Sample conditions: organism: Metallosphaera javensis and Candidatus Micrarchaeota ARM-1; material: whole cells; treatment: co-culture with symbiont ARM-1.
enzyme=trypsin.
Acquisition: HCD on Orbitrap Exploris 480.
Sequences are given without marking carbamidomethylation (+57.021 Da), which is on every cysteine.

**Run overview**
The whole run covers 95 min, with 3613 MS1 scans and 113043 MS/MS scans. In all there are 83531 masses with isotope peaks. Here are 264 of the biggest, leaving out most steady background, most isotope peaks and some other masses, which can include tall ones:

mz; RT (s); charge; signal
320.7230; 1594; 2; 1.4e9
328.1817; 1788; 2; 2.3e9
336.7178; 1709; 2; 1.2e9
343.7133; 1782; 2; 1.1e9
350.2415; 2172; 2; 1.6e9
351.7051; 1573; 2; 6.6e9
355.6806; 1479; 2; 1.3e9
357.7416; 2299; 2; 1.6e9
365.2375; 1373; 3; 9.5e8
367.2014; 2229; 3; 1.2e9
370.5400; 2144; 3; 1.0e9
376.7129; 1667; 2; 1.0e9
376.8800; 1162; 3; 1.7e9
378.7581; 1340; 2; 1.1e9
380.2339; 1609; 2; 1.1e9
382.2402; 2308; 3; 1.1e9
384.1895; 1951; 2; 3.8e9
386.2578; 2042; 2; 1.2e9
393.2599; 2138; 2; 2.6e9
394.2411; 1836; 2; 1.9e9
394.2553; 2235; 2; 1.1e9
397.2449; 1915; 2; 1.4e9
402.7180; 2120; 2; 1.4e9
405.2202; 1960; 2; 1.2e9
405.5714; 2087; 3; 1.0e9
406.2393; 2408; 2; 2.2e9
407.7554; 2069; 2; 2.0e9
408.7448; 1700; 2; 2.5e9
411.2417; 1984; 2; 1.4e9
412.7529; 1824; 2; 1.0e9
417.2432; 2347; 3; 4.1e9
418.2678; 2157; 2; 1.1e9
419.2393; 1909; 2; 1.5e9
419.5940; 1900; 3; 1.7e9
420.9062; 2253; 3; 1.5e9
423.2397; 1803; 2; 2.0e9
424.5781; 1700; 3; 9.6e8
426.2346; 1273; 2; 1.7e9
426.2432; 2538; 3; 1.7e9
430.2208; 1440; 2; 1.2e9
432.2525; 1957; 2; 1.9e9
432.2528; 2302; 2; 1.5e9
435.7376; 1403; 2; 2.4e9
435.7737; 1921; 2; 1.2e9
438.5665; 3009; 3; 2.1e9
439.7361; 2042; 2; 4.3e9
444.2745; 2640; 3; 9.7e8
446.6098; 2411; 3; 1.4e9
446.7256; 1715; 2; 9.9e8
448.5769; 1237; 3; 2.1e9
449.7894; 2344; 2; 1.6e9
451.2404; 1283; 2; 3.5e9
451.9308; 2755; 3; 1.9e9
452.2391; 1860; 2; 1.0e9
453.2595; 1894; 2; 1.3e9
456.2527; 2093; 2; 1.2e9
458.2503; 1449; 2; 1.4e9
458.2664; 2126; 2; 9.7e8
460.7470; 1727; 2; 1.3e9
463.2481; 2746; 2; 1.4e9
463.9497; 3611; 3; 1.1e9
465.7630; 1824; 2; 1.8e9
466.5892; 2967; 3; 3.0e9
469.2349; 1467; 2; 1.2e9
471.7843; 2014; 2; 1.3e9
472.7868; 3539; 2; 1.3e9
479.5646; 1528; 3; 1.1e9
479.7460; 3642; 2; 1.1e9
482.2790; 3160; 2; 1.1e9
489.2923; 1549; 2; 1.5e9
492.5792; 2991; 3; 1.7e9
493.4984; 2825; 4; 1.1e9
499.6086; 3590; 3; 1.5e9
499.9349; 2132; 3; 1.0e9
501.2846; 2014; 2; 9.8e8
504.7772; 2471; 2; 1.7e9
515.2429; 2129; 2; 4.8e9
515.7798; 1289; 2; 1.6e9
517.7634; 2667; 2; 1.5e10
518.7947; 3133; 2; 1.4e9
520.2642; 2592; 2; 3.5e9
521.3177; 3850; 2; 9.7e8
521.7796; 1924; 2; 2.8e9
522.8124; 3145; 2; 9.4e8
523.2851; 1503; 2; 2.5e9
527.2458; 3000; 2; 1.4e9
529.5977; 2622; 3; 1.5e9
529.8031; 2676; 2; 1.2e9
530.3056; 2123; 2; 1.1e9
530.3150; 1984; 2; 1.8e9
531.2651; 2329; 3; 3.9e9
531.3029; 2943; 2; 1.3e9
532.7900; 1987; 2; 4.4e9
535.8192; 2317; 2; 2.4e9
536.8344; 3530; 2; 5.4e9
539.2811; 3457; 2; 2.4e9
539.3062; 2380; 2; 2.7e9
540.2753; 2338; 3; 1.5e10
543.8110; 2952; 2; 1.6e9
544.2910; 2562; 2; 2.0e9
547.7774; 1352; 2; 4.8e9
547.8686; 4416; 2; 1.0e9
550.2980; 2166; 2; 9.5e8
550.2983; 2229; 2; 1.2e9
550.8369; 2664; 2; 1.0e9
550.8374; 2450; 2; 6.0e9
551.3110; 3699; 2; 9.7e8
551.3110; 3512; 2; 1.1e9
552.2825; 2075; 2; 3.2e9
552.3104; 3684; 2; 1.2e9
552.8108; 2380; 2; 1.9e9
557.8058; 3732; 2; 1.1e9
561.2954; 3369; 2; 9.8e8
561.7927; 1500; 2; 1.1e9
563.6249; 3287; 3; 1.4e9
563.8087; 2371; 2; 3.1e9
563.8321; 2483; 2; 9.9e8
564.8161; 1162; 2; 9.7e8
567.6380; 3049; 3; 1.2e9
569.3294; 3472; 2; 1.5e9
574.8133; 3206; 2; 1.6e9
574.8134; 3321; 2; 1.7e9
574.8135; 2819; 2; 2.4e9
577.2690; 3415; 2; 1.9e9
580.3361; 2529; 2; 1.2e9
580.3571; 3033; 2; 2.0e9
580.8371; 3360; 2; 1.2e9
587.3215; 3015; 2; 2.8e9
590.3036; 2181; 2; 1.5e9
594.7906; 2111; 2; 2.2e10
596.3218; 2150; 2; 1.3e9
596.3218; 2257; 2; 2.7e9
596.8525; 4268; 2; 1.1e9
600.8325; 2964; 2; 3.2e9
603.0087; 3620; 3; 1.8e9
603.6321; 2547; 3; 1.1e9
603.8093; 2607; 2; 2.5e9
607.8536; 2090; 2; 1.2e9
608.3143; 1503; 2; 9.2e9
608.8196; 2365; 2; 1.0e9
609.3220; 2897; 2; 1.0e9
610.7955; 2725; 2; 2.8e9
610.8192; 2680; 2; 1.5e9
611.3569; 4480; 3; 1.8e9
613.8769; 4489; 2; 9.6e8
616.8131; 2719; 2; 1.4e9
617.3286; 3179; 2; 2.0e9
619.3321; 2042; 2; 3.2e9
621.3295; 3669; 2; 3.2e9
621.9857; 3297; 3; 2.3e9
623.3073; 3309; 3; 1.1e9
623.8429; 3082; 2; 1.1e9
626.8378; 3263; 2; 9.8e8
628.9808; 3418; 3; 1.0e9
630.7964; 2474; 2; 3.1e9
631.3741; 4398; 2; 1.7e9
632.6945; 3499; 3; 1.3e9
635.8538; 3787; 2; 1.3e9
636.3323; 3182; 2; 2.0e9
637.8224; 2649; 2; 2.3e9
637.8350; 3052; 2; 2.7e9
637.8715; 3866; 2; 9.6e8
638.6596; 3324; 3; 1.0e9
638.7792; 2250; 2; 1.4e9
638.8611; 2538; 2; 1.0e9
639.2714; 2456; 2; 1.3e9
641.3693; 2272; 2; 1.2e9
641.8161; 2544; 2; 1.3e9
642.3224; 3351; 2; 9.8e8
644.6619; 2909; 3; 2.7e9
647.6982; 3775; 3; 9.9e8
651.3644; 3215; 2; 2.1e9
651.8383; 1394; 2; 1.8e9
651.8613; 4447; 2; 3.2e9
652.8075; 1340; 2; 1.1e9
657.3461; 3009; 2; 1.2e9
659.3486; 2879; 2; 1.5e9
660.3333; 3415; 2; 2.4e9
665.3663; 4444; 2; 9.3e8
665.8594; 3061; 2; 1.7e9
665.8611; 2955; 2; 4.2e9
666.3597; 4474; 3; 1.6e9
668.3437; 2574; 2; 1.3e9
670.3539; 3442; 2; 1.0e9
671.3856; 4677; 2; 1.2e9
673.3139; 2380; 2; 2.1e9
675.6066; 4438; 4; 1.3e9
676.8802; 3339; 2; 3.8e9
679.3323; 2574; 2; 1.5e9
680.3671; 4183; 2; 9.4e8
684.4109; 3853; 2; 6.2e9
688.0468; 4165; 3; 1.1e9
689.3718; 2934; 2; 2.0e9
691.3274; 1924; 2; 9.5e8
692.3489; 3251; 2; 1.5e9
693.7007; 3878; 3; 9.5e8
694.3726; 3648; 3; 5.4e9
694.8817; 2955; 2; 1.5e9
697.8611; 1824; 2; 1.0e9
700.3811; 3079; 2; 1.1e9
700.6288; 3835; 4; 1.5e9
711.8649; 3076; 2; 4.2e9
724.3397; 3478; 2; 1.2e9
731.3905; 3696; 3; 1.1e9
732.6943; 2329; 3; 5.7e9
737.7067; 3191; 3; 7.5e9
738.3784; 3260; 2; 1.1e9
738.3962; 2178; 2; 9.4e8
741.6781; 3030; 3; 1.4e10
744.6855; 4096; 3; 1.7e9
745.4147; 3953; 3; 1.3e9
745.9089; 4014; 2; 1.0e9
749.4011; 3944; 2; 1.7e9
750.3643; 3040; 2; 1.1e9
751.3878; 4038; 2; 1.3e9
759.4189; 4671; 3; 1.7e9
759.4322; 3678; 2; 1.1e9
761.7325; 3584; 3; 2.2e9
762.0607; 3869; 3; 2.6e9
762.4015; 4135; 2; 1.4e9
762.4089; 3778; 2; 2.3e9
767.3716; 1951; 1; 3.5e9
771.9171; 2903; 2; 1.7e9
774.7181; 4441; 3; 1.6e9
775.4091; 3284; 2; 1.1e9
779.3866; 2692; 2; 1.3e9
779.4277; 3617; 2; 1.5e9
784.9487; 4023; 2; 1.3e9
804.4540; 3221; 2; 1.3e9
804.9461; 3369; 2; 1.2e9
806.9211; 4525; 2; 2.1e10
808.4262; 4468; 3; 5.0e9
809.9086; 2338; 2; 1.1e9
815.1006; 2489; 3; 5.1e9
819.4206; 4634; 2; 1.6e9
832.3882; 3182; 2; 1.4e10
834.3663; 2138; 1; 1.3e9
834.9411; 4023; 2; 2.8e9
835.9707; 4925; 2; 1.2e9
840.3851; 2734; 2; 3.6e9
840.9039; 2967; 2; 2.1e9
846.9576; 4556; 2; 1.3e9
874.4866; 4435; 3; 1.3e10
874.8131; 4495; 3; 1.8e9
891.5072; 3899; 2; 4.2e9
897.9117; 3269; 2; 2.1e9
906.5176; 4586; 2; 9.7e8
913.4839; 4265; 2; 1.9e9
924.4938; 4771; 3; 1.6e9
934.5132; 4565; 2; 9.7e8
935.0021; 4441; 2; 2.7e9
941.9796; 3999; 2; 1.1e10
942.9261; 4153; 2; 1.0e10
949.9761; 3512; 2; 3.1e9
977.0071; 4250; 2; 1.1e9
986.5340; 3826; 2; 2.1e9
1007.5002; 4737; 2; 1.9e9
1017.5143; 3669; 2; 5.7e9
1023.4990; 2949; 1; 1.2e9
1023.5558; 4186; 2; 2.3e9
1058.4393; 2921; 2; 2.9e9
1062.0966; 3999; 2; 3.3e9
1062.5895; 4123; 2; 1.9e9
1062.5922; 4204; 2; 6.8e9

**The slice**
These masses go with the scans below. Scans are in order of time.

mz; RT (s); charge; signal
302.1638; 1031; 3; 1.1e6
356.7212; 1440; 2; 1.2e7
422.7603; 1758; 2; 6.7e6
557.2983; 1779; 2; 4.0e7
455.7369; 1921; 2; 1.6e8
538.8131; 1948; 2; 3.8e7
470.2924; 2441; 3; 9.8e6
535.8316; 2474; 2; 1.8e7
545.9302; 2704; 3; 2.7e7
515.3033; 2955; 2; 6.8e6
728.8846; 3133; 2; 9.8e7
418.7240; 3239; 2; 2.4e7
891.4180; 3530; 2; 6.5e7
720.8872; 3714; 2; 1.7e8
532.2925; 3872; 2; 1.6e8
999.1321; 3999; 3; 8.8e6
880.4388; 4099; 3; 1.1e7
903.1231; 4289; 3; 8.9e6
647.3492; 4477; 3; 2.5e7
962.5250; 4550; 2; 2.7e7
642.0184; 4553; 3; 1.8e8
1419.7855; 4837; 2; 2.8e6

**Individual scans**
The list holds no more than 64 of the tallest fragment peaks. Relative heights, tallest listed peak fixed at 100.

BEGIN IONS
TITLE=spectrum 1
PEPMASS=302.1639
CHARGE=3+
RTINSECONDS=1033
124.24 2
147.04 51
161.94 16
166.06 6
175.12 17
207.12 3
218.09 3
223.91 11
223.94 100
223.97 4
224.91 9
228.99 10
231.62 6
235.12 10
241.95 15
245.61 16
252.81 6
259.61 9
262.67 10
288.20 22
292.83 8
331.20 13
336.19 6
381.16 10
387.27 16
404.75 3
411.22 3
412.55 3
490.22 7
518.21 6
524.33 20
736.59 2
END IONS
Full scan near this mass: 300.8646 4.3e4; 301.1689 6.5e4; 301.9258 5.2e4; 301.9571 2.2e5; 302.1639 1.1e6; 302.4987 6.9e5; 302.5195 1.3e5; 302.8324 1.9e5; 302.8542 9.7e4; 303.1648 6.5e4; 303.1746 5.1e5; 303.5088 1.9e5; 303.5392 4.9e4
Suggested sequence: not identified

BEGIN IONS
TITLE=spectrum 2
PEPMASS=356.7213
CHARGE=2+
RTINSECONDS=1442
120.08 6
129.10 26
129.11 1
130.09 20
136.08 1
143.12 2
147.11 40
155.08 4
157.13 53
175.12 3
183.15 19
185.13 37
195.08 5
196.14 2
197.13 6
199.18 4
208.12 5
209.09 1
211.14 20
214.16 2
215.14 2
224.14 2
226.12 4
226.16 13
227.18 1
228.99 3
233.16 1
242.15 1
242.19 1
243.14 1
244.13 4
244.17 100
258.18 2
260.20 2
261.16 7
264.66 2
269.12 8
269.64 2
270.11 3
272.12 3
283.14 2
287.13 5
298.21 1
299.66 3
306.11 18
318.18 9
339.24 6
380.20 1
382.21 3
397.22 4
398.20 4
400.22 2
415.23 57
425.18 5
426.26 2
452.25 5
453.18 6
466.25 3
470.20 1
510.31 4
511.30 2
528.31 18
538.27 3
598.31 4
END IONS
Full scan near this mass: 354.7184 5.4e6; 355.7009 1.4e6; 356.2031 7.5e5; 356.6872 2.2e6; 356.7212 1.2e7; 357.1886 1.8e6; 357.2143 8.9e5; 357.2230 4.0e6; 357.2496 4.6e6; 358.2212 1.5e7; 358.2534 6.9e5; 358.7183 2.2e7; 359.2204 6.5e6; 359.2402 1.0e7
Suggested sequence: ALLPGNK (prob. 80%)
Interpreted peaks: 129.10 is y1-H2O, 130.09 is y1-NH3, 147.11 is y1, 155.08 is int. PG, 157.13 is a2, 183.15 is int. LP-CO, 185.13 is b2, 199.18 is int. LL-CO, 208.12 is y4++, 211.14 is int. LP, 227.18 is int. LL, 244.13 is y2-NH3, 261.16 is y2, 264.66 is y5++, 269.12 is int. PGN, 298.21 is b3, 318.18 is y3, 382.21 is int. LPGN, 397.22 is y4-H2O, 398.20 is y4-NH3, 415.23 is y4, 528.31 is y5

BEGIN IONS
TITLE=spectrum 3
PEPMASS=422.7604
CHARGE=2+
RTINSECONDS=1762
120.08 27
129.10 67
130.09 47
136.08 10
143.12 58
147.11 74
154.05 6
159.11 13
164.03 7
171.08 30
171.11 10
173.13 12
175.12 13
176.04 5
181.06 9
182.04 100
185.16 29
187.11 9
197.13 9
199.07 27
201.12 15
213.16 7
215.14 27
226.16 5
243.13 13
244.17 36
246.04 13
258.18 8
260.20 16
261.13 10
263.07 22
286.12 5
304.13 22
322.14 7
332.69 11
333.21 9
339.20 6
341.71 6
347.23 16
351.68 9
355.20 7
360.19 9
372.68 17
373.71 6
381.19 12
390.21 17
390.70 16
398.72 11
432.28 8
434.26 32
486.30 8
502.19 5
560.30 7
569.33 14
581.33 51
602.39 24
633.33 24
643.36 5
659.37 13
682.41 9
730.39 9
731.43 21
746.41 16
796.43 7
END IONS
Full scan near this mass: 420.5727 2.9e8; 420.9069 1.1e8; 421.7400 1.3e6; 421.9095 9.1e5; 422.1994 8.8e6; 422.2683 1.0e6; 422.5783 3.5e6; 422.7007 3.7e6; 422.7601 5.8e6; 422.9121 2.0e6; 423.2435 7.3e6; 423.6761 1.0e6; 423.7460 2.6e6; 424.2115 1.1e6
Suggested sequence: IEAVVSVK (prob. 80%)
Interpreted peaks: 129.10 is y1-H2O, 130.09 is y1-NH3, 147.11 is y1, 215.14 is a2, 243.13 is b2, 333.21 is y3, 432.28 is y4, 581.33 is b6-H2O, 602.39 is y6, 731.43 is y7

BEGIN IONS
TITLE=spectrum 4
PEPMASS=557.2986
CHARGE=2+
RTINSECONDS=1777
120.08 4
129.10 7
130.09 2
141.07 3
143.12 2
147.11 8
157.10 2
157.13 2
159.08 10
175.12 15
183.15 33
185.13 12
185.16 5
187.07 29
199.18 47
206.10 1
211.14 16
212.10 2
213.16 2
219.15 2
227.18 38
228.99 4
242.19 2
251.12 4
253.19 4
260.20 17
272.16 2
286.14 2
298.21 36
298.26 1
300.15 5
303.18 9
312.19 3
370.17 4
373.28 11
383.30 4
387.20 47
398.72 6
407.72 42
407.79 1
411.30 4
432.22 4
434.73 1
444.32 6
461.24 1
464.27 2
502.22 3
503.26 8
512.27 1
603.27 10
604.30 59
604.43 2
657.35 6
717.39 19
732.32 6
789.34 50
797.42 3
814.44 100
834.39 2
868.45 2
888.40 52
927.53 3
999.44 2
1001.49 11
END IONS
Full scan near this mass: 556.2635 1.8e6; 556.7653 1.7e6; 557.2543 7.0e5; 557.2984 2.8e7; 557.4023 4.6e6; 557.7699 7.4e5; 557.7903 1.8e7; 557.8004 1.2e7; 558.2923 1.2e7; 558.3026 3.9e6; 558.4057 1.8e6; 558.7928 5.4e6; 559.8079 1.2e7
Suggested sequence: GEIPITAEQR (prob. 99%)
Interpreted peaks: 159.08 is a2, 175.12 is y1, 187.07 is b2, 272.16 is a3, 300.15 is b3, 303.18 is y2, 312.19 is int. PIT, 398.72 is y7-H2O++, 407.72 is y7++, 432.22 is y3, 464.27 is y8++, 503.26 is y4, 512.27 is int. PITAE, 604.30 is y5, 717.39 is y6, 797.42 is y7-NH3, 814.44 is y7, 927.53 is y8

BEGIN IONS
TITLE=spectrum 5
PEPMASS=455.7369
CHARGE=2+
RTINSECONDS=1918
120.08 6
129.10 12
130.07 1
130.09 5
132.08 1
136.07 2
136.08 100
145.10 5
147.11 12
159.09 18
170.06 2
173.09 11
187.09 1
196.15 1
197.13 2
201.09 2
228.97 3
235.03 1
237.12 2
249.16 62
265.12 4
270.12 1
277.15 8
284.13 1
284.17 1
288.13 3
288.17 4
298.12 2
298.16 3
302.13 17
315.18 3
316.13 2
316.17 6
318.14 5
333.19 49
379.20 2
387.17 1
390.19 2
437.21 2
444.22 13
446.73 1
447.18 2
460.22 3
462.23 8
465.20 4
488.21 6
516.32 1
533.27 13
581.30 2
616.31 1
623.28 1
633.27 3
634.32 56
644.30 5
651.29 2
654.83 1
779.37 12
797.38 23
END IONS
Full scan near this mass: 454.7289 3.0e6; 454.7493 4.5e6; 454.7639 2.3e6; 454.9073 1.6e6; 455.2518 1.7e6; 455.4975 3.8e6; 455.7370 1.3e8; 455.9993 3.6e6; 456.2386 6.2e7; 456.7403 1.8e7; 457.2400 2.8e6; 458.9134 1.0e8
Suggested sequence: LYTAEWK (prob. 99%)
Interpreted peaks: 129.10 is y1-H2O, 130.09 is y1-NH3, 136.08 is Y immonium, 145.10 is int. TA-CO, 147.11 is y1, 159.09 is W immonium, 173.09 is int. TA, 201.09 is int. AE, 237.12 is int. YT-CO, 249.16 is a2, 265.12 is int. YT, 277.15 is b2, 284.13 is int. TAE-H2O, 288.13 is int. EW-CO, 298.12 is int. EW-H2O, 302.13 is int. TAE, 315.18 is y2-H2O, 316.13 is int. EW, 316.17 is y2-NH3, 333.19 is y2, 387.17 is int. AEW, 390.19 is y6-H2O++, 444.22 is y3-H2O, 446.73 is precursor-H2O++, 462.23 is y3, 465.20 is int. YTAE, 488.21 is int. TAEW, 533.27 is y4, 616.31 is y5-H2O, 634.32 is y5, 779.37 is y6-H2O, 797.38 is y6

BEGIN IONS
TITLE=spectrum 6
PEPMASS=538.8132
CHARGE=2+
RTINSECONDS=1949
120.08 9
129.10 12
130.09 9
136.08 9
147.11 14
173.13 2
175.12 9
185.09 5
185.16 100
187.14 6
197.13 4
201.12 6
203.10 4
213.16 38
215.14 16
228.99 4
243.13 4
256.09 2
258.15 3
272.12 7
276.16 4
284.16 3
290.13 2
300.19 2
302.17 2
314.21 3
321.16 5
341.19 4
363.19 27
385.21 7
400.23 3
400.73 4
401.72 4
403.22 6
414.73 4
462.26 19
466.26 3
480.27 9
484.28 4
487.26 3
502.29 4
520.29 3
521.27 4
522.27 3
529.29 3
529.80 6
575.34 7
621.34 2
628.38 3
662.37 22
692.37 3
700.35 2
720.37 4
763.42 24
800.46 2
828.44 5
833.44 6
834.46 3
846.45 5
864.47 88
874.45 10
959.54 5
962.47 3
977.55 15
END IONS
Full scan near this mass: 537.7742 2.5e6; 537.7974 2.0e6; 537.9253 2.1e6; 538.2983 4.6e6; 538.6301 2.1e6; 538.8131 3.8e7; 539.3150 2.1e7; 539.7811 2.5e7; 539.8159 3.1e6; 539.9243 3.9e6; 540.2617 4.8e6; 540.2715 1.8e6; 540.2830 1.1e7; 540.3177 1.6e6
Suggested sequence: VLTTSIVSEK (prob. 99%)
Interpreted peaks: 129.10 is y1-H2O, 130.09 is y1-NH3, 147.11 is y1, 173.13 is int. SI-CO, 185.09 is int. TT-H2O, 185.16 is a2, 187.14 is int. LT-CO, 197.13 is int. LT-H2O, 201.12 is int. SI, 203.10 is int. TT, 213.16 is b2, 215.14 is int. LT, 258.15 is y2-H2O, 272.12 is int. TTS-H2O, 276.16 is y2, 284.16 is int. TSI-H2O, 290.13 is int. TTS, 300.19 is int. SIV, 302.17 is int. TSI, 314.21 is b3, 363.19 is y3, 403.22 is int. LTTS, 462.26 is y4, 480.27 is y9-H2O++, 484.28 is b5-H2O, 502.29 is b5, 529.80 is precursor-H2O++, 575.34 is y5, 662.37 is y6, 763.42 is y7, 846.45 is y8-H2O, 864.47 is y8, 959.54 is y9-H2O, 977.55 is y9

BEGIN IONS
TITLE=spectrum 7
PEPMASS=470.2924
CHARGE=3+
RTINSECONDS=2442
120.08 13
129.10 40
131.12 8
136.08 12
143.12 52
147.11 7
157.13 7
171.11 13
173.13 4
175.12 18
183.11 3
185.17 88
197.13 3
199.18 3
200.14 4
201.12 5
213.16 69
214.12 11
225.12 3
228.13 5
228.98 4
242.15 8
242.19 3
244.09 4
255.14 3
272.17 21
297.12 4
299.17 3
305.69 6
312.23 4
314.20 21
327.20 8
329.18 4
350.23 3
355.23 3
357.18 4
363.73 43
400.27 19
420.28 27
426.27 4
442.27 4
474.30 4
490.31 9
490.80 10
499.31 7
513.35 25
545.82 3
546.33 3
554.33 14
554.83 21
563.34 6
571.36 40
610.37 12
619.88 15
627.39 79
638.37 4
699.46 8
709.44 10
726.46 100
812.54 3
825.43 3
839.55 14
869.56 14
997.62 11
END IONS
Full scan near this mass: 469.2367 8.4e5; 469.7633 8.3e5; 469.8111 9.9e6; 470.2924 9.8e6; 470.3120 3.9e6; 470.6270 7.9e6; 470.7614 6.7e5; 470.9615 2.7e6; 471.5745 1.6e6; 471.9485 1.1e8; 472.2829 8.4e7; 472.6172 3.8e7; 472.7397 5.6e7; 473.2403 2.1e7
Suggested sequence: unassigned

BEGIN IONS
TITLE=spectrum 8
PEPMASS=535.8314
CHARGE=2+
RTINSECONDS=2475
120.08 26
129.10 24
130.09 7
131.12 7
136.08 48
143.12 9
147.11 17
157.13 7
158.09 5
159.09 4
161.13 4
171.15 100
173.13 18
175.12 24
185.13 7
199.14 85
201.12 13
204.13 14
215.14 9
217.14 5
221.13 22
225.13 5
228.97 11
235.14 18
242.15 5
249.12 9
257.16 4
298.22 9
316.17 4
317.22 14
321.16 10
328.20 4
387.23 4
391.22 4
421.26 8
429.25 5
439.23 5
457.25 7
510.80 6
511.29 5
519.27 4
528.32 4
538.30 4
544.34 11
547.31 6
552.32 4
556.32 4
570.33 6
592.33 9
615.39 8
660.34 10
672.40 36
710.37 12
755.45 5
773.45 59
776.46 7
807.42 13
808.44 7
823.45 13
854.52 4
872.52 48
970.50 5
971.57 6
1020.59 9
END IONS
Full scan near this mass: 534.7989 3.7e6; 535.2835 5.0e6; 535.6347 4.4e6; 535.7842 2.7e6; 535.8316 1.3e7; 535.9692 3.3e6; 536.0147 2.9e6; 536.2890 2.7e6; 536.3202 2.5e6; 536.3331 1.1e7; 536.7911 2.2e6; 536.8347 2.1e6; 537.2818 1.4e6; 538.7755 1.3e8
Suggested sequence: VVVTGAGGLLGK (prob. 99%)
Interpreted peaks: 129.10 is y1-H2O, 130.09 is y1-NH3, 147.11 is y1, 171.15 is a2, 173.13 is int. VT-CO, 199.14 is b2, 201.12 is int. VT, 204.13 is y2, 298.22 is b3, 317.22 is y3, 387.23 is y9++, 544.34 is y6, 615.39 is y7, 672.40 is y8, 755.45 is y9-H2O, 773.45 is y9, 854.52 is y10-H2O, 872.52 is y10

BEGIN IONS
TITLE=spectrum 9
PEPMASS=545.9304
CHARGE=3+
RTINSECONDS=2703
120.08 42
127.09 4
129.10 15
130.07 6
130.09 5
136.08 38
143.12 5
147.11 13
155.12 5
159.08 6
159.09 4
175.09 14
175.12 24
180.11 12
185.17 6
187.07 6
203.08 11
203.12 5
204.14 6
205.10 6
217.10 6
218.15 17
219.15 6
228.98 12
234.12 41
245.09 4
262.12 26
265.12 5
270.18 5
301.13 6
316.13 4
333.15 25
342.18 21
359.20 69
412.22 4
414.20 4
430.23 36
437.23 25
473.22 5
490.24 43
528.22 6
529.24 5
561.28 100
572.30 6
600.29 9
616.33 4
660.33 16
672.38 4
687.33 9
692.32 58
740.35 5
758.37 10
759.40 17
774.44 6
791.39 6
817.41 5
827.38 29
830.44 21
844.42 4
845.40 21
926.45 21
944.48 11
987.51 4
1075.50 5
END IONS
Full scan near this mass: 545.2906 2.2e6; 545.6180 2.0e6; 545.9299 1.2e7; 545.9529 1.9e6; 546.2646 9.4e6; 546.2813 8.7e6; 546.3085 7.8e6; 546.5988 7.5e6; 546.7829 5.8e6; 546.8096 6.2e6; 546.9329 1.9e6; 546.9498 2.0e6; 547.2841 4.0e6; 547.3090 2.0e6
Suggested sequence: LWHYSASVMAMPSR (prob. 99%)
Interpreted peaks: 136.08 is Y immonium, 159.08 is int. SA, 159.09 is W immonium, 175.09 is int. MA-CO, 175.12 is y1, 180.11 is y3++, 203.08 is int. MA, 301.13 is int. HY, 342.18 is y3-NH3, 359.20 is y3, 437.23 is b3, 473.22 is y4-NH3, 490.24 is y4, 561.28 is y5, 572.30 is a4, 600.29 is b4, 687.33 is b5, 692.32 is y6, 740.35 is b6-H2O, 758.37 is b6, 791.39 is y7, 827.38 is b7-H2O, 845.40 is b7, 926.45 is b8-H2O, 1075.50 is b9

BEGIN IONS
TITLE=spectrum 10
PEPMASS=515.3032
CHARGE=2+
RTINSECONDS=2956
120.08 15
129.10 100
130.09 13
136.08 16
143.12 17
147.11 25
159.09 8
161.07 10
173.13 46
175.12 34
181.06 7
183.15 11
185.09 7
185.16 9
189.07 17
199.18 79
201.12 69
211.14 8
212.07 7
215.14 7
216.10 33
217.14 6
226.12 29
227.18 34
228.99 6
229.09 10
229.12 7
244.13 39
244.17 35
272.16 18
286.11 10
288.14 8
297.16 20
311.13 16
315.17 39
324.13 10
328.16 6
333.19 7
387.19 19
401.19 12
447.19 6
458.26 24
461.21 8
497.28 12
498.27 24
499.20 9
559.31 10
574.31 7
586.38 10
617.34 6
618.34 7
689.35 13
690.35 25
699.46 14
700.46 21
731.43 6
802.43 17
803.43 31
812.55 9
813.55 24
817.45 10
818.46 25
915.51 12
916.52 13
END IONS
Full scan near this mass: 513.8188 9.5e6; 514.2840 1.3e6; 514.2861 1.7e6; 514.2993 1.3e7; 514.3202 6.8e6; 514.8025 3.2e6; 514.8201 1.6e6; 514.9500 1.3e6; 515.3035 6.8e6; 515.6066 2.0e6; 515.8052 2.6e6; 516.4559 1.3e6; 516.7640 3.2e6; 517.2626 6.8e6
Suggested sequence: LLIMTDVPK (prob. 99%)
Interpreted peaks: 129.10 is y1-H2O, 130.09 is y1-NH3, 147.11 is y1, 199.18 is a2, 227.18 is b2, 244.17 is y2, 447.19 is int. MTDV, 458.26 is y4, 461.21 is int. IMTD, 559.31 is y5, 690.35 is y6, 803.43 is y7, 916.52 is y8

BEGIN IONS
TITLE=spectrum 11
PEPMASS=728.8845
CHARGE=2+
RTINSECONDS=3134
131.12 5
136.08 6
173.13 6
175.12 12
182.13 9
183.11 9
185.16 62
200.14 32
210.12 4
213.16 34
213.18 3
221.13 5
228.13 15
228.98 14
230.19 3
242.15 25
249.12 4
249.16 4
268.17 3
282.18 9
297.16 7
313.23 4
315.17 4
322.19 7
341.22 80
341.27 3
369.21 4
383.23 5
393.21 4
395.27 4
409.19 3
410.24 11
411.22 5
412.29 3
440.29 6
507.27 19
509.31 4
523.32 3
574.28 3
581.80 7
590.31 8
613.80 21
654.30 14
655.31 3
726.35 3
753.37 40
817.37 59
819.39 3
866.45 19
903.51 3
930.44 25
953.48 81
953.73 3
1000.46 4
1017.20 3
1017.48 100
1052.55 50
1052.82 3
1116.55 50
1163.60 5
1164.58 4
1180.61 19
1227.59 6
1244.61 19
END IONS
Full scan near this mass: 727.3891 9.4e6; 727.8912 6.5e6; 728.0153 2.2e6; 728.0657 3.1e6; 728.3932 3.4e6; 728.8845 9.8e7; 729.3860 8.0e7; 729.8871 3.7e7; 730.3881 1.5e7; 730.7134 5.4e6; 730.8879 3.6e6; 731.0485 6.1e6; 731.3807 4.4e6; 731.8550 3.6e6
Suggested sequence: VLQVSIYM(ox)GQFR (prob. 99%)
Interpreted peaks: 136.08 is Y immonium, 175.12 is y1, 185.16 is a2, 200.14 is int. QV-CO, 213.16 is b2, 228.13 is int. QV, 242.15 is int. LQ, 297.16 is int. QVS-H2O, 313.23 is a3, 315.17 is int. QVS, 322.19 is y2, 341.22 is b3, 409.19 is y6++, 412.29 is a4, 440.29 is b4, 507.27 is y4, 509.31 is b5-H2O, 590.31 is y5-CH4SO, 613.80 is y10-H2O++, 654.30 is y5, 753.37 is y6-CH4SO, 817.37 is y6, 866.45 is y7-CH4SO, 930.44 is y7, 953.48 is y8-CH4SO, 1000.46 is y8-NH3, 1017.48 is y8, 1052.55 is y9-CH4SO, 1116.55 is y9, 1180.61 is y10-CH4SO, 1227.59 is y10-NH3, 1244.61 is y10

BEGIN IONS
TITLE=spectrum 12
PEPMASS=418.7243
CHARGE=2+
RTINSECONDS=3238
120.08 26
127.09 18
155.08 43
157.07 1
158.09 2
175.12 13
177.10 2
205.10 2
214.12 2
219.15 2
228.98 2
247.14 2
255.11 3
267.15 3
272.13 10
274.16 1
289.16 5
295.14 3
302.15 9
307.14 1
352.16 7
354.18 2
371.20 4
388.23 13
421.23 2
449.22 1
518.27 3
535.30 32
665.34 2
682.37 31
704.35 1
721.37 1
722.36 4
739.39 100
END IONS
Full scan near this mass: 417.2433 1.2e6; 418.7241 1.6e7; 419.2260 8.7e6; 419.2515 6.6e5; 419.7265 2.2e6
Suggested sequence: PGFFVNR (prob. 99%)
Interpreted peaks: 120.08 is F immonium, 127.09 is a2, 155.08 is b2, 158.09 is y1-NH3, 175.12 is y1, 177.10 is int. GF-CO, 205.10 is int. GF, 214.12 is int. VN, 219.15 is int. FV-CO, 247.14 is int. FV, 267.15 is int. FF-CO, 272.13 is y2-NH3, 274.16 is a3, 289.16 is y2, 295.14 is int. FF, 302.15 is b3, 352.16 is int. GFF, 371.20 is y3-NH3, 388.23 is y3, 421.23 is a4, 449.22 is b4, 518.27 is y4-NH3, 535.30 is y4, 665.34 is y5-NH3, 682.37 is y5, 722.36 is y6-NH3, 739.39 is y6

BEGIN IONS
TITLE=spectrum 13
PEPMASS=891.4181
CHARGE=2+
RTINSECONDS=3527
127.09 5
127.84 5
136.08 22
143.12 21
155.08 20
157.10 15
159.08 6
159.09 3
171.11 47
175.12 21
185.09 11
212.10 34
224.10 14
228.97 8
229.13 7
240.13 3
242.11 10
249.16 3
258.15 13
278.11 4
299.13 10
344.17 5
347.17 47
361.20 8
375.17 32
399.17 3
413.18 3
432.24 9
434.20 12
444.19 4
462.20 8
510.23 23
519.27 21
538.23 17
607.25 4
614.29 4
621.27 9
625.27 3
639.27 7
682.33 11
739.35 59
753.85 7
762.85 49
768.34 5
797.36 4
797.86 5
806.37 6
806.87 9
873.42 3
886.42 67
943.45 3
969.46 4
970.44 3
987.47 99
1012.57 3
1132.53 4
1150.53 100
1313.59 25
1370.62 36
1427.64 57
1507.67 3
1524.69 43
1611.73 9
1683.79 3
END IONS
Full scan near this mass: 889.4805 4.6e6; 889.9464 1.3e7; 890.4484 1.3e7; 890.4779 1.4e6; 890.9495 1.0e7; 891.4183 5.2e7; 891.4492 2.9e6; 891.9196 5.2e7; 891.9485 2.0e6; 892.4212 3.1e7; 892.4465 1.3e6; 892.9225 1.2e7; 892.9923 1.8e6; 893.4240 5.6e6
Suggested sequence: VASPGGYYTFGYSAWR (prob. 99%)
Interpreted peaks: 127.09 is int. PG-CO, 136.08 is Y immonium, 143.12 is a2, 155.08 is int. PG, 157.10 is int. SP-CO, 159.08 is int. AS, 159.09 is W immonium, 171.11 is b2, 175.12 is y1, 185.09 is int. SP, 212.10 is int. PGG, 224.10 is int. SPG-H2O, 240.13 is b3-H2O, 242.11 is int. SPG, 258.15 is b3, 278.11 is int. GGY, 299.13 is int. SPGG, 344.17 is y2-NH3, 361.20 is y2, 375.17 is int. PGGY, 432.24 is y3, 519.27 is y4, 538.23 is int. PGGYY, 614.29 is b7-H2O, 639.27 is int. PGGYYT, 682.33 is y5, 739.35 is y6, 753.85 is y13-H2O++, 762.85 is y13++, 797.36 is y14-H2O++, 797.86 is y14-H2O++ isotope, 806.37 is y14++, 886.42 is y7, 969.46 is y8-H2O, 970.44 is y8-NH3, 987.47 is y8, 1132.53 is y9-H2O, 1150.53 is y9, 1313.59 is y10, 1370.62 is y11, 1427.64 is y12, 1507.67 is y13-NH3, 1524.69 is y13, 1611.73 is y14

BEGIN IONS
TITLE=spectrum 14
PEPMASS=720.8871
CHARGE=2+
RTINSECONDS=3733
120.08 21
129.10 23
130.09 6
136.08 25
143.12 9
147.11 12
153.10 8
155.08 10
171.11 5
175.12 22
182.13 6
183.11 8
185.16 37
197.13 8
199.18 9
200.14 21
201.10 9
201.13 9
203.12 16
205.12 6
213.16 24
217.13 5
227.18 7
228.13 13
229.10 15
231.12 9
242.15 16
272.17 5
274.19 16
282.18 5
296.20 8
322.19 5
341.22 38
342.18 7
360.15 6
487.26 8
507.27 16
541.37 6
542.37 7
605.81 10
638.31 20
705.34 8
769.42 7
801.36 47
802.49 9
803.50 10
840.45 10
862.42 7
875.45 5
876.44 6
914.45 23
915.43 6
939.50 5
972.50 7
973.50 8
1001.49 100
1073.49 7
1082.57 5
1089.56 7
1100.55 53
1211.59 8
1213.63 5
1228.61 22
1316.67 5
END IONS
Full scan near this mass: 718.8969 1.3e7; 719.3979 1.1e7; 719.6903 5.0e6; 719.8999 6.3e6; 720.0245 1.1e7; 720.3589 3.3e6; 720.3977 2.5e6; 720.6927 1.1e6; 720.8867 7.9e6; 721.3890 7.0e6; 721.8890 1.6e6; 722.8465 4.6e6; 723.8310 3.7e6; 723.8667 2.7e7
Against scan 11, this peptide measures about 15.99 Da lighter. The peaks in common include scan 11's b2, b3, y1, y2 and y4. Shifted by that mass: that scan's y5 to 638.31, y6 to 801.36, y7 to 914.45, y8 to 1001.49, y9 to 1100.55.
Suggested sequence: VLQVSIYMGQFR (prob. 99%)
Interpreted peaks: 120.08 is F immonium, 136.08 is Y immonium, 175.12 is y1, 185.16 is a2, 200.14 is int. QV-CO, 213.16 is b2, 228.13 is int. QV, 242.15 is int. LQ, 322.19 is y2, 341.22 is b3, 507.27 is y4, 605.81 is y10-H2O++, 638.31 is y5, 801.36 is y6, 914.45 is y7, 1001.49 is y8, 1100.55 is y9, 1211.59 is y10-NH3, 1228.61 is y10

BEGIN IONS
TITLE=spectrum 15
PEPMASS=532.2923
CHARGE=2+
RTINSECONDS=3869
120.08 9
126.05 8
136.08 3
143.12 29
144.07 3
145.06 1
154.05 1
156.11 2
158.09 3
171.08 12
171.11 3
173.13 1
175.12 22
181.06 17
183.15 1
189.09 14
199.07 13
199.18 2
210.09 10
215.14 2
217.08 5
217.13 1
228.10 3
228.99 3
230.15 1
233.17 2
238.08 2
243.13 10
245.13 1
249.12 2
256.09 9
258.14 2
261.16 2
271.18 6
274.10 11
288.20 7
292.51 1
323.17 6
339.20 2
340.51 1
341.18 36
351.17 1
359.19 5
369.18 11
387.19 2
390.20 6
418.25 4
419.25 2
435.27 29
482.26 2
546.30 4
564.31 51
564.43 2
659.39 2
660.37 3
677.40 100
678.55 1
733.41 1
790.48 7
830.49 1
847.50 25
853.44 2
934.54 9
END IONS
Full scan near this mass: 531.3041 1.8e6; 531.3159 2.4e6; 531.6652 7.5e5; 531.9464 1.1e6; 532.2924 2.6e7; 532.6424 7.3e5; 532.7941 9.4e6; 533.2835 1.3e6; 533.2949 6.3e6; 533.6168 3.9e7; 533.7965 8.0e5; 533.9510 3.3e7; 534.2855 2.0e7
Suggested sequence: ESGILEFLR (prob. 99%)
Interpreted peaks: 120.08 is F immonium, 143.12 is int. GI-CO, 145.06 is int. SG, 158.09 is y1-NH3, 171.11 is int. GI, 175.12 is y1, 189.09 is a2, 199.07 is b2-H2O, 215.14 is int. LE-CO, 217.08 is b2, 233.17 is int. FL-CO, 243.13 is int. LE, 256.09 is b3-H2O, 258.14 is int. SGI, 261.16 is int. FL, 271.18 is y2-NH3, 274.10 is b3, 288.20 is y2, 339.20 is y5++, 359.19 is a4, 369.18 is b4-H2O, 387.19 is b4, 390.20 is int. LEF, 418.25 is y3-NH3, 435.27 is y3, 482.26 is b5-H2O, 546.30 is y4-H2O, 564.31 is y4, 659.39 is y5-H2O, 660.37 is y5-NH3, 677.40 is y5, 790.48 is y6, 847.50 is y7, 934.54 is y8

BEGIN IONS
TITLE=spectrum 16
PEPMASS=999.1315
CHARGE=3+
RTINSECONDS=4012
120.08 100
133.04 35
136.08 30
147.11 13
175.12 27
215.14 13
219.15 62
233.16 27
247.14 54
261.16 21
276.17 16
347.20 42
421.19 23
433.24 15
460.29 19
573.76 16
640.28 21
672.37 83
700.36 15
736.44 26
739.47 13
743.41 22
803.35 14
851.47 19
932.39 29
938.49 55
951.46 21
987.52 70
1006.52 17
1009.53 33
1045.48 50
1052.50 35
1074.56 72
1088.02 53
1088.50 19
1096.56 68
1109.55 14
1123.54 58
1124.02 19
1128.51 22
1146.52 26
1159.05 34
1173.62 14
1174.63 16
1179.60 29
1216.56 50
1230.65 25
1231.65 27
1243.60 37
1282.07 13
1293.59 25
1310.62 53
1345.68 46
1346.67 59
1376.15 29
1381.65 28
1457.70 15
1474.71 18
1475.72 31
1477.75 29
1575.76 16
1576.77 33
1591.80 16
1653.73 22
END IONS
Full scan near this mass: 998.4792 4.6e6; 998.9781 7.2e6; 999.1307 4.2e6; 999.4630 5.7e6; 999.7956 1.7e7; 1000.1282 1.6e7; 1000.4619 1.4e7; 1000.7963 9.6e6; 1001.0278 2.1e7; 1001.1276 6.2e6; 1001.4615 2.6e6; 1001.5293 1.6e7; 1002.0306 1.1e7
Suggested sequence: HYGPGQYEITFSSADVM(ox)SASDYLITAR (prob. 99%)
Interpreted peaks: 120.08 is F immonium, 136.08 is Y immonium, 175.12 is y1, 347.20 is y3, 460.29 is y4, 573.76 is b10++, 640.28 is b6, 736.44 is y6, 803.35 is b7, 851.47 is y7, 932.39 is b8, 938.49 is y8, 1009.53 is y9, 1045.48 is b9, 1088.02 is y20-H2O++, 1088.50 is y20-NH3++, 1096.56 is y10, 1128.51 is b10-H2O, 1146.52 is b10, 1179.60 is y11-CH4SO, 1243.60 is y11, 1293.59 is b11, 1310.62 is y24-H2O++, 1457.70 is y13, 1653.73 is b15

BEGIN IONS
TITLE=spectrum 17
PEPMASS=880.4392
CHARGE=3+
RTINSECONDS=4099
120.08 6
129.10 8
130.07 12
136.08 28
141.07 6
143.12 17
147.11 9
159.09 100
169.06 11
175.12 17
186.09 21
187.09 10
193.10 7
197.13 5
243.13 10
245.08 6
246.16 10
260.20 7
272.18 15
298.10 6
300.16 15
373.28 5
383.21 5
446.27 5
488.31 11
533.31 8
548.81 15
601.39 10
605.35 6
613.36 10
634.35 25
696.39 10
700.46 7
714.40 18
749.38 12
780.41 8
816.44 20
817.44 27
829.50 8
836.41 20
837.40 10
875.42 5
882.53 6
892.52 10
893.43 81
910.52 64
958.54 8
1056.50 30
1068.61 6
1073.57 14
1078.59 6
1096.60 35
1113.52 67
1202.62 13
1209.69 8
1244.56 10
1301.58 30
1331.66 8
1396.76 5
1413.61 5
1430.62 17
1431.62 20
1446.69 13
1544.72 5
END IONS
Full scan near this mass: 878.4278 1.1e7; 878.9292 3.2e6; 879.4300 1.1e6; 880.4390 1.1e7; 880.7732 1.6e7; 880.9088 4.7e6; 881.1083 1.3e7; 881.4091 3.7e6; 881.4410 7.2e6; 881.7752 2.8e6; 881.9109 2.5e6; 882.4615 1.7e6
Suggested sequence: unidentified

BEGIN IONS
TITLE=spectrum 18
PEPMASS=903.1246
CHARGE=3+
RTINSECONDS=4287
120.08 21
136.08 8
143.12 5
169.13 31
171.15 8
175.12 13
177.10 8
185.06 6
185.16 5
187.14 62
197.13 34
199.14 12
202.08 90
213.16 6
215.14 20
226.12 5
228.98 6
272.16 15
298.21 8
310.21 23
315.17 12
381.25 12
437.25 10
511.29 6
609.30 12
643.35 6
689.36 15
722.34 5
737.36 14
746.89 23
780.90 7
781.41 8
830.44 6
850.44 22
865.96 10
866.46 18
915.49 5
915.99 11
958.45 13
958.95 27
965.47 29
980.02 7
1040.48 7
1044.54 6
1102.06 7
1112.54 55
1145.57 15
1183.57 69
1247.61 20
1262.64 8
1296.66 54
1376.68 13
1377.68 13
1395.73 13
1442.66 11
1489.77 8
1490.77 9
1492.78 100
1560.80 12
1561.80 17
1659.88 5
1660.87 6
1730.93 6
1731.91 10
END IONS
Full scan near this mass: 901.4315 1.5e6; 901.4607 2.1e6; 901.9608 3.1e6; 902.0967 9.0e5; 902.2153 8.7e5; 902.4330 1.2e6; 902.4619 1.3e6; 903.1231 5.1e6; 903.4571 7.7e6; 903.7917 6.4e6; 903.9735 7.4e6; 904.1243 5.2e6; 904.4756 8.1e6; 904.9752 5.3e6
Suggested sequence: unidentified

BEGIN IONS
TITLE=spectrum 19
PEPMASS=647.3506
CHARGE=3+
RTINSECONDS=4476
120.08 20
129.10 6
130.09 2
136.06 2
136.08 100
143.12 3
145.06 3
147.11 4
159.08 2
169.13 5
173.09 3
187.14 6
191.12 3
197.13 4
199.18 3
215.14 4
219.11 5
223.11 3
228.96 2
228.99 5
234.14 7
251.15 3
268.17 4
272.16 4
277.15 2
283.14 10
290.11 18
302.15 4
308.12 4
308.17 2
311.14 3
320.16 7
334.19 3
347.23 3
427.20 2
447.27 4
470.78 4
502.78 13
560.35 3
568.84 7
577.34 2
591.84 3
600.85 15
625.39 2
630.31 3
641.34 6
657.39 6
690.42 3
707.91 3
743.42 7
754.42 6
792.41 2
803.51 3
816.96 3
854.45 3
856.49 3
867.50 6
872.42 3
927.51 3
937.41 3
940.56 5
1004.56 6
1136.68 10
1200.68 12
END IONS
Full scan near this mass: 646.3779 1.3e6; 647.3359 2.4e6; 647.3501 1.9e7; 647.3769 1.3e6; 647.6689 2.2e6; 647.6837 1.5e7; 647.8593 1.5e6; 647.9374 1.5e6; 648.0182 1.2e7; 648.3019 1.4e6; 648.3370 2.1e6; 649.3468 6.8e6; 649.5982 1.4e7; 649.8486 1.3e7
Suggested sequence: GSYFATLPVHLIFM(ox)LSK (prob. 99%)
Interpreted peaks: 120.08 is F immonium, 129.10 is y1-H2O, 130.09 is y1-NH3, 136.08 is Y immonium, 145.06 is b2, 147.11 is y1, 169.13 is int. PV-CO, 173.09 is int. AT, 187.14 is int. TL-CO, 191.12 is int. FA-CO, 197.13 is int. PV, 215.14 is int. TL, 219.11 is int. FA, 234.14 is y2, 251.15 is int. HL, 283.14 is int. YF-CO, 290.11 is b3-H2O, 302.15 is int. FAT-H2O, 308.12 is b3, 311.14 is int. YF, 320.16 is int. FAT, 334.19 is int. PVH, 347.23 is y3, 447.27 is int. LPVH, 470.78 is y8-CH4SO++, 502.78 is y8++, 560.35 is int. PVHLI, 568.84 is y10-CH4SO++, 577.34 is y5-CH4SO, 591.84 is y10-H2O++, 600.85 is y10++, 625.39 is y11-CH4SO++, 641.34 is y5, 657.39 is y11++, 690.42 is y6-CH4SO, 707.91 is y12++, 743.42 is y13++, 754.42 is y6, 803.51 is y7-CH4SO, 816.96 is y14++, 867.50 is y7, 940.56 is y8-CH4SO, 1004.56 is y8, 1136.68 is y10-CH4SO, 1200.68 is y10

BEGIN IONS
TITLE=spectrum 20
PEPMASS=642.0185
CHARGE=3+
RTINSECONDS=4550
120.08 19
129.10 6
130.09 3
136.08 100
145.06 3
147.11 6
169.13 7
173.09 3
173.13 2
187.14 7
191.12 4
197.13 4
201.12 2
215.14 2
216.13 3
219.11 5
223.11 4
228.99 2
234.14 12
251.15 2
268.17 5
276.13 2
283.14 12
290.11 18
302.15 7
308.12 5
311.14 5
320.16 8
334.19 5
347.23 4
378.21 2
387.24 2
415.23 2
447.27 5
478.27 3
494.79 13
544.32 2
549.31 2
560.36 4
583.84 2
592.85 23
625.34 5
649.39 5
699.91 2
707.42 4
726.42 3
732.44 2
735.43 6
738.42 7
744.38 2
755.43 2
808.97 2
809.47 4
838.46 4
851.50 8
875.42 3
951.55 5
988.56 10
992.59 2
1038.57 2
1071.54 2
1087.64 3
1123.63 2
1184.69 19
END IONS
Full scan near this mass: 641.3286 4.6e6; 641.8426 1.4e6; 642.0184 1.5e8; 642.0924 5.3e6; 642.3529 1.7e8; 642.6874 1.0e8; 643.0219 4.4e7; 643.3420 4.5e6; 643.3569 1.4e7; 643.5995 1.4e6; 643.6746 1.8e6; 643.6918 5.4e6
Compared with scan 19, this peptide measures about 16.00 Da lighter. Recurring here: scan 19's b2, b3, y1, y2 and y3. Moved by the same mass, divided by the ion's charge: that scan's y5 to 625.34, y6 to 738.42, y7 to 851.50, y8 to 988.56, y8++ to 494.79.
Suggested sequence: GSYFATLPVHLIFMLSK (prob. 99%)
Interpreted peaks: 120.08 is F immonium, 129.10 is y1-H2O, 130.09 is y1-NH3, 136.08 is Y immonium, 145.06 is b2, 147.11 is y1, 169.13 is int. PV-CO, 173.09 is int. AT, 173.13 is int. LS-CO, 187.14 is int. TL-CO, 191.12 is int. FA-CO, 197.13 is int. PV, 201.12 is int. LS, 215.14 is int. TL, 216.13 is y2-H2O, 219.11 is int. FA, 234.14 is y2, 251.15 is int. HL, 283.14 is int. YF-CO, 290.11 is b3-H2O, 302.15 is int. FAT-H2O, 308.12 is b3, 311.14 is int. YF, 320.16 is int. FAT, 334.19 is int. PVH, 347.23 is y3, 447.27 is int. LPVH, 478.27 is y4, 494.79 is y8++, 544.32 is y9++, 560.36 is int. PVHLI, 583.84 is y10-H2O++, 592.85 is y10++, 625.34 is y5, 649.39 is y11++, 699.91 is y12++, 707.42 is int. PVHLIF, 726.42 is y13-H2O++, 735.43 is y13++, 738.42 is y6, 808.97 is y14++, 809.47 is y14++ isotope, 851.50 is y7, 988.56 is y8, 1087.64 is y9, 1184.69 is y10

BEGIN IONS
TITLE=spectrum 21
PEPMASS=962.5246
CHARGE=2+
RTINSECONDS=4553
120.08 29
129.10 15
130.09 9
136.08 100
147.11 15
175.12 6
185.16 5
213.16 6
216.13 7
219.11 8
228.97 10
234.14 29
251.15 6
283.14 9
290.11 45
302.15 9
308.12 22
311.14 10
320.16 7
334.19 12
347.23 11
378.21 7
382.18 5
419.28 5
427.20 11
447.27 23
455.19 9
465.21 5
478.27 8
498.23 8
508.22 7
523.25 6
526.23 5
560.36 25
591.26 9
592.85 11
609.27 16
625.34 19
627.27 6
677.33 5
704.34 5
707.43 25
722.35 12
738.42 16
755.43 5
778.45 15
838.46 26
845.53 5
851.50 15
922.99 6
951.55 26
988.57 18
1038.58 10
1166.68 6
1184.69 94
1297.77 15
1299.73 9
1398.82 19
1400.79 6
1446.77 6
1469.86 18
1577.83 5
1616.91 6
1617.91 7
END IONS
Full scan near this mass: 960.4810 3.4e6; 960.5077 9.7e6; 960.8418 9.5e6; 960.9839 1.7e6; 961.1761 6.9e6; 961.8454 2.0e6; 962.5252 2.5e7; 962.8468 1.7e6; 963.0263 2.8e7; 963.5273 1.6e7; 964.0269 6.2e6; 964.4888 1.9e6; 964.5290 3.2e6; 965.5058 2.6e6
Same neutral mass as scan 20, in a different charge state and at about the same time. The peaks in common include that scan's y3, y4, y5, y6, y7, y8, y10 and y10++.
Suggested sequence: GSYFATLPVHLIFMLSK (prob. 99%)
Interpreted peaks: 120.08 is F immonium, 129.10 is y1-H2O, 130.09 is y1-NH3, 136.08 is Y immonium, 147.11 is y1, 216.13 is y2-H2O, 219.11 is int. FA, 234.14 is y2, 251.15 is int. HL, 283.14 is int. YF-CO, 290.11 is b3-H2O, 302.15 is int. FAT-H2O, 308.12 is b3, 311.14 is int. YF, 320.16 is int. FAT, 334.19 is int. PVH, 347.23 is y3, 382.18 is int. YFA, 427.20 is a4, 447.27 is int. LPVH, 455.19 is b4, 478.27 is y4, 498.23 is a5, 508.22 is b5-H2O, 526.23 is b5, 560.36 is int. PVHLI, 592.85 is y10++, 609.27 is b6-H2O, 625.34 is y5, 627.27 is b6, 707.43 is int. PVHLIF, 722.35 is b7-H2O, 738.42 is y6, 851.50 is y7, 988.57 is y8, 1166.68 is y10-H2O, 1184.69 is y10, 1297.77 is y11, 1299.73 is b12, 1398.82 is y12, 1446.77 is b13, 1469.86 is y13, 1577.83 is b14, 1616.91 is y14, 1617.91 is y14 isotope

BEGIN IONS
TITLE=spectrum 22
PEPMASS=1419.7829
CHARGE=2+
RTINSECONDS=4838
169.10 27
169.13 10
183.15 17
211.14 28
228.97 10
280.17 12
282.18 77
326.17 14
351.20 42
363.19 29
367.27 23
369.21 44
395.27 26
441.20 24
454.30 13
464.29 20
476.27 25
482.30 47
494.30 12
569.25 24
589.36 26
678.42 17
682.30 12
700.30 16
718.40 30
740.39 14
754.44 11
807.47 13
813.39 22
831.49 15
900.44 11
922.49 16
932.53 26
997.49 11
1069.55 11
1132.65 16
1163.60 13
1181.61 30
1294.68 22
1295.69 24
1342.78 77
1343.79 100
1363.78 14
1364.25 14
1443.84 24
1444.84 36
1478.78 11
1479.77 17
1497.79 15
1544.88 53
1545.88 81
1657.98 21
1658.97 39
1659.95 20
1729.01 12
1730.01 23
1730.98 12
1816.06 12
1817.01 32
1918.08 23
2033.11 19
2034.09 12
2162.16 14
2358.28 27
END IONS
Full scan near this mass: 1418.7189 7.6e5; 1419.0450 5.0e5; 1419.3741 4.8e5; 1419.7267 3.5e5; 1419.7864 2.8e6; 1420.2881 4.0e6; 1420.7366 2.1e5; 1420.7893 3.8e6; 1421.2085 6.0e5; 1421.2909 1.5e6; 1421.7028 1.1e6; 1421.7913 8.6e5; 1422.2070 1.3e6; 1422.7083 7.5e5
Suggested sequence: IPALSPVEDVSAITTPLSLTIELLSEK via the M+2 peak (prob. 90%)
Interpreted peaks: 183.15 is a2, 211.14 is b2, 282.18 is b3, 326.17 is int. PVE, 363.19 is y3, 367.27 is a4, 369.21 is int. PALS, 395.27 is b4, 441.20 is int. PVED, 454.30 is a5, 464.29 is b5-H2O, 476.27 is y4, 482.30 is b5, 589.36 is y5, 678.42 is b7, 718.40 is y6, 807.47 is b8, 831.49 is y7, 922.49 is b9, 932.53 is y8, 1132.65 is y10, 1342.78 is y12, 1343.79 is y12 isotope, 1443.84 is y13, 1444.84 is y13 isotope, 1544.88 is y14, 1545.88 is y14 isotope, 1657.98 is y15, 1729.01 is y16, 1730.01 is y16 isotope

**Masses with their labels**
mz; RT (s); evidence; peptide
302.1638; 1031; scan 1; unassigned
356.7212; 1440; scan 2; ALLPGNK (uncertain)
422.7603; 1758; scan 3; IEAVVSVK (uncertain)
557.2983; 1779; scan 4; GEIPITAEQR
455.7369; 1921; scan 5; LYTAEWK
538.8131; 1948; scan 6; VLTTSIVSEK
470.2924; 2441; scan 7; unassigned
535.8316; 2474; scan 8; VVVTGAGGLLGK
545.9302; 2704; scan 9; LWHYSASVMAMPSR
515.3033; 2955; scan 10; LLIMTDVPK
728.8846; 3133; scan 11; VLQVSIYM(ox)GQFR
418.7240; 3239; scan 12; PGFFVNR
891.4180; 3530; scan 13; VASPGGYYTFGYSAWR
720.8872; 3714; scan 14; VLQVSIYMGQFR
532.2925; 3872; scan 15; ESGILEFLR
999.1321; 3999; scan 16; HYGPGQYEITFSSADVM(ox)SASDYLITAR
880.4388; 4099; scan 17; unassigned
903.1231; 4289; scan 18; unassigned
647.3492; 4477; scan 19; GSYFATLPVHLIFM(ox)LSK
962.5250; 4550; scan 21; GSYFATLPVHLIFMLSK
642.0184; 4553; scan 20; GSYFATLPVHLIFMLSK
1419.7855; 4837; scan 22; IPALSPVEDVSAITTPLSLTIELLSEK via the M+2 peak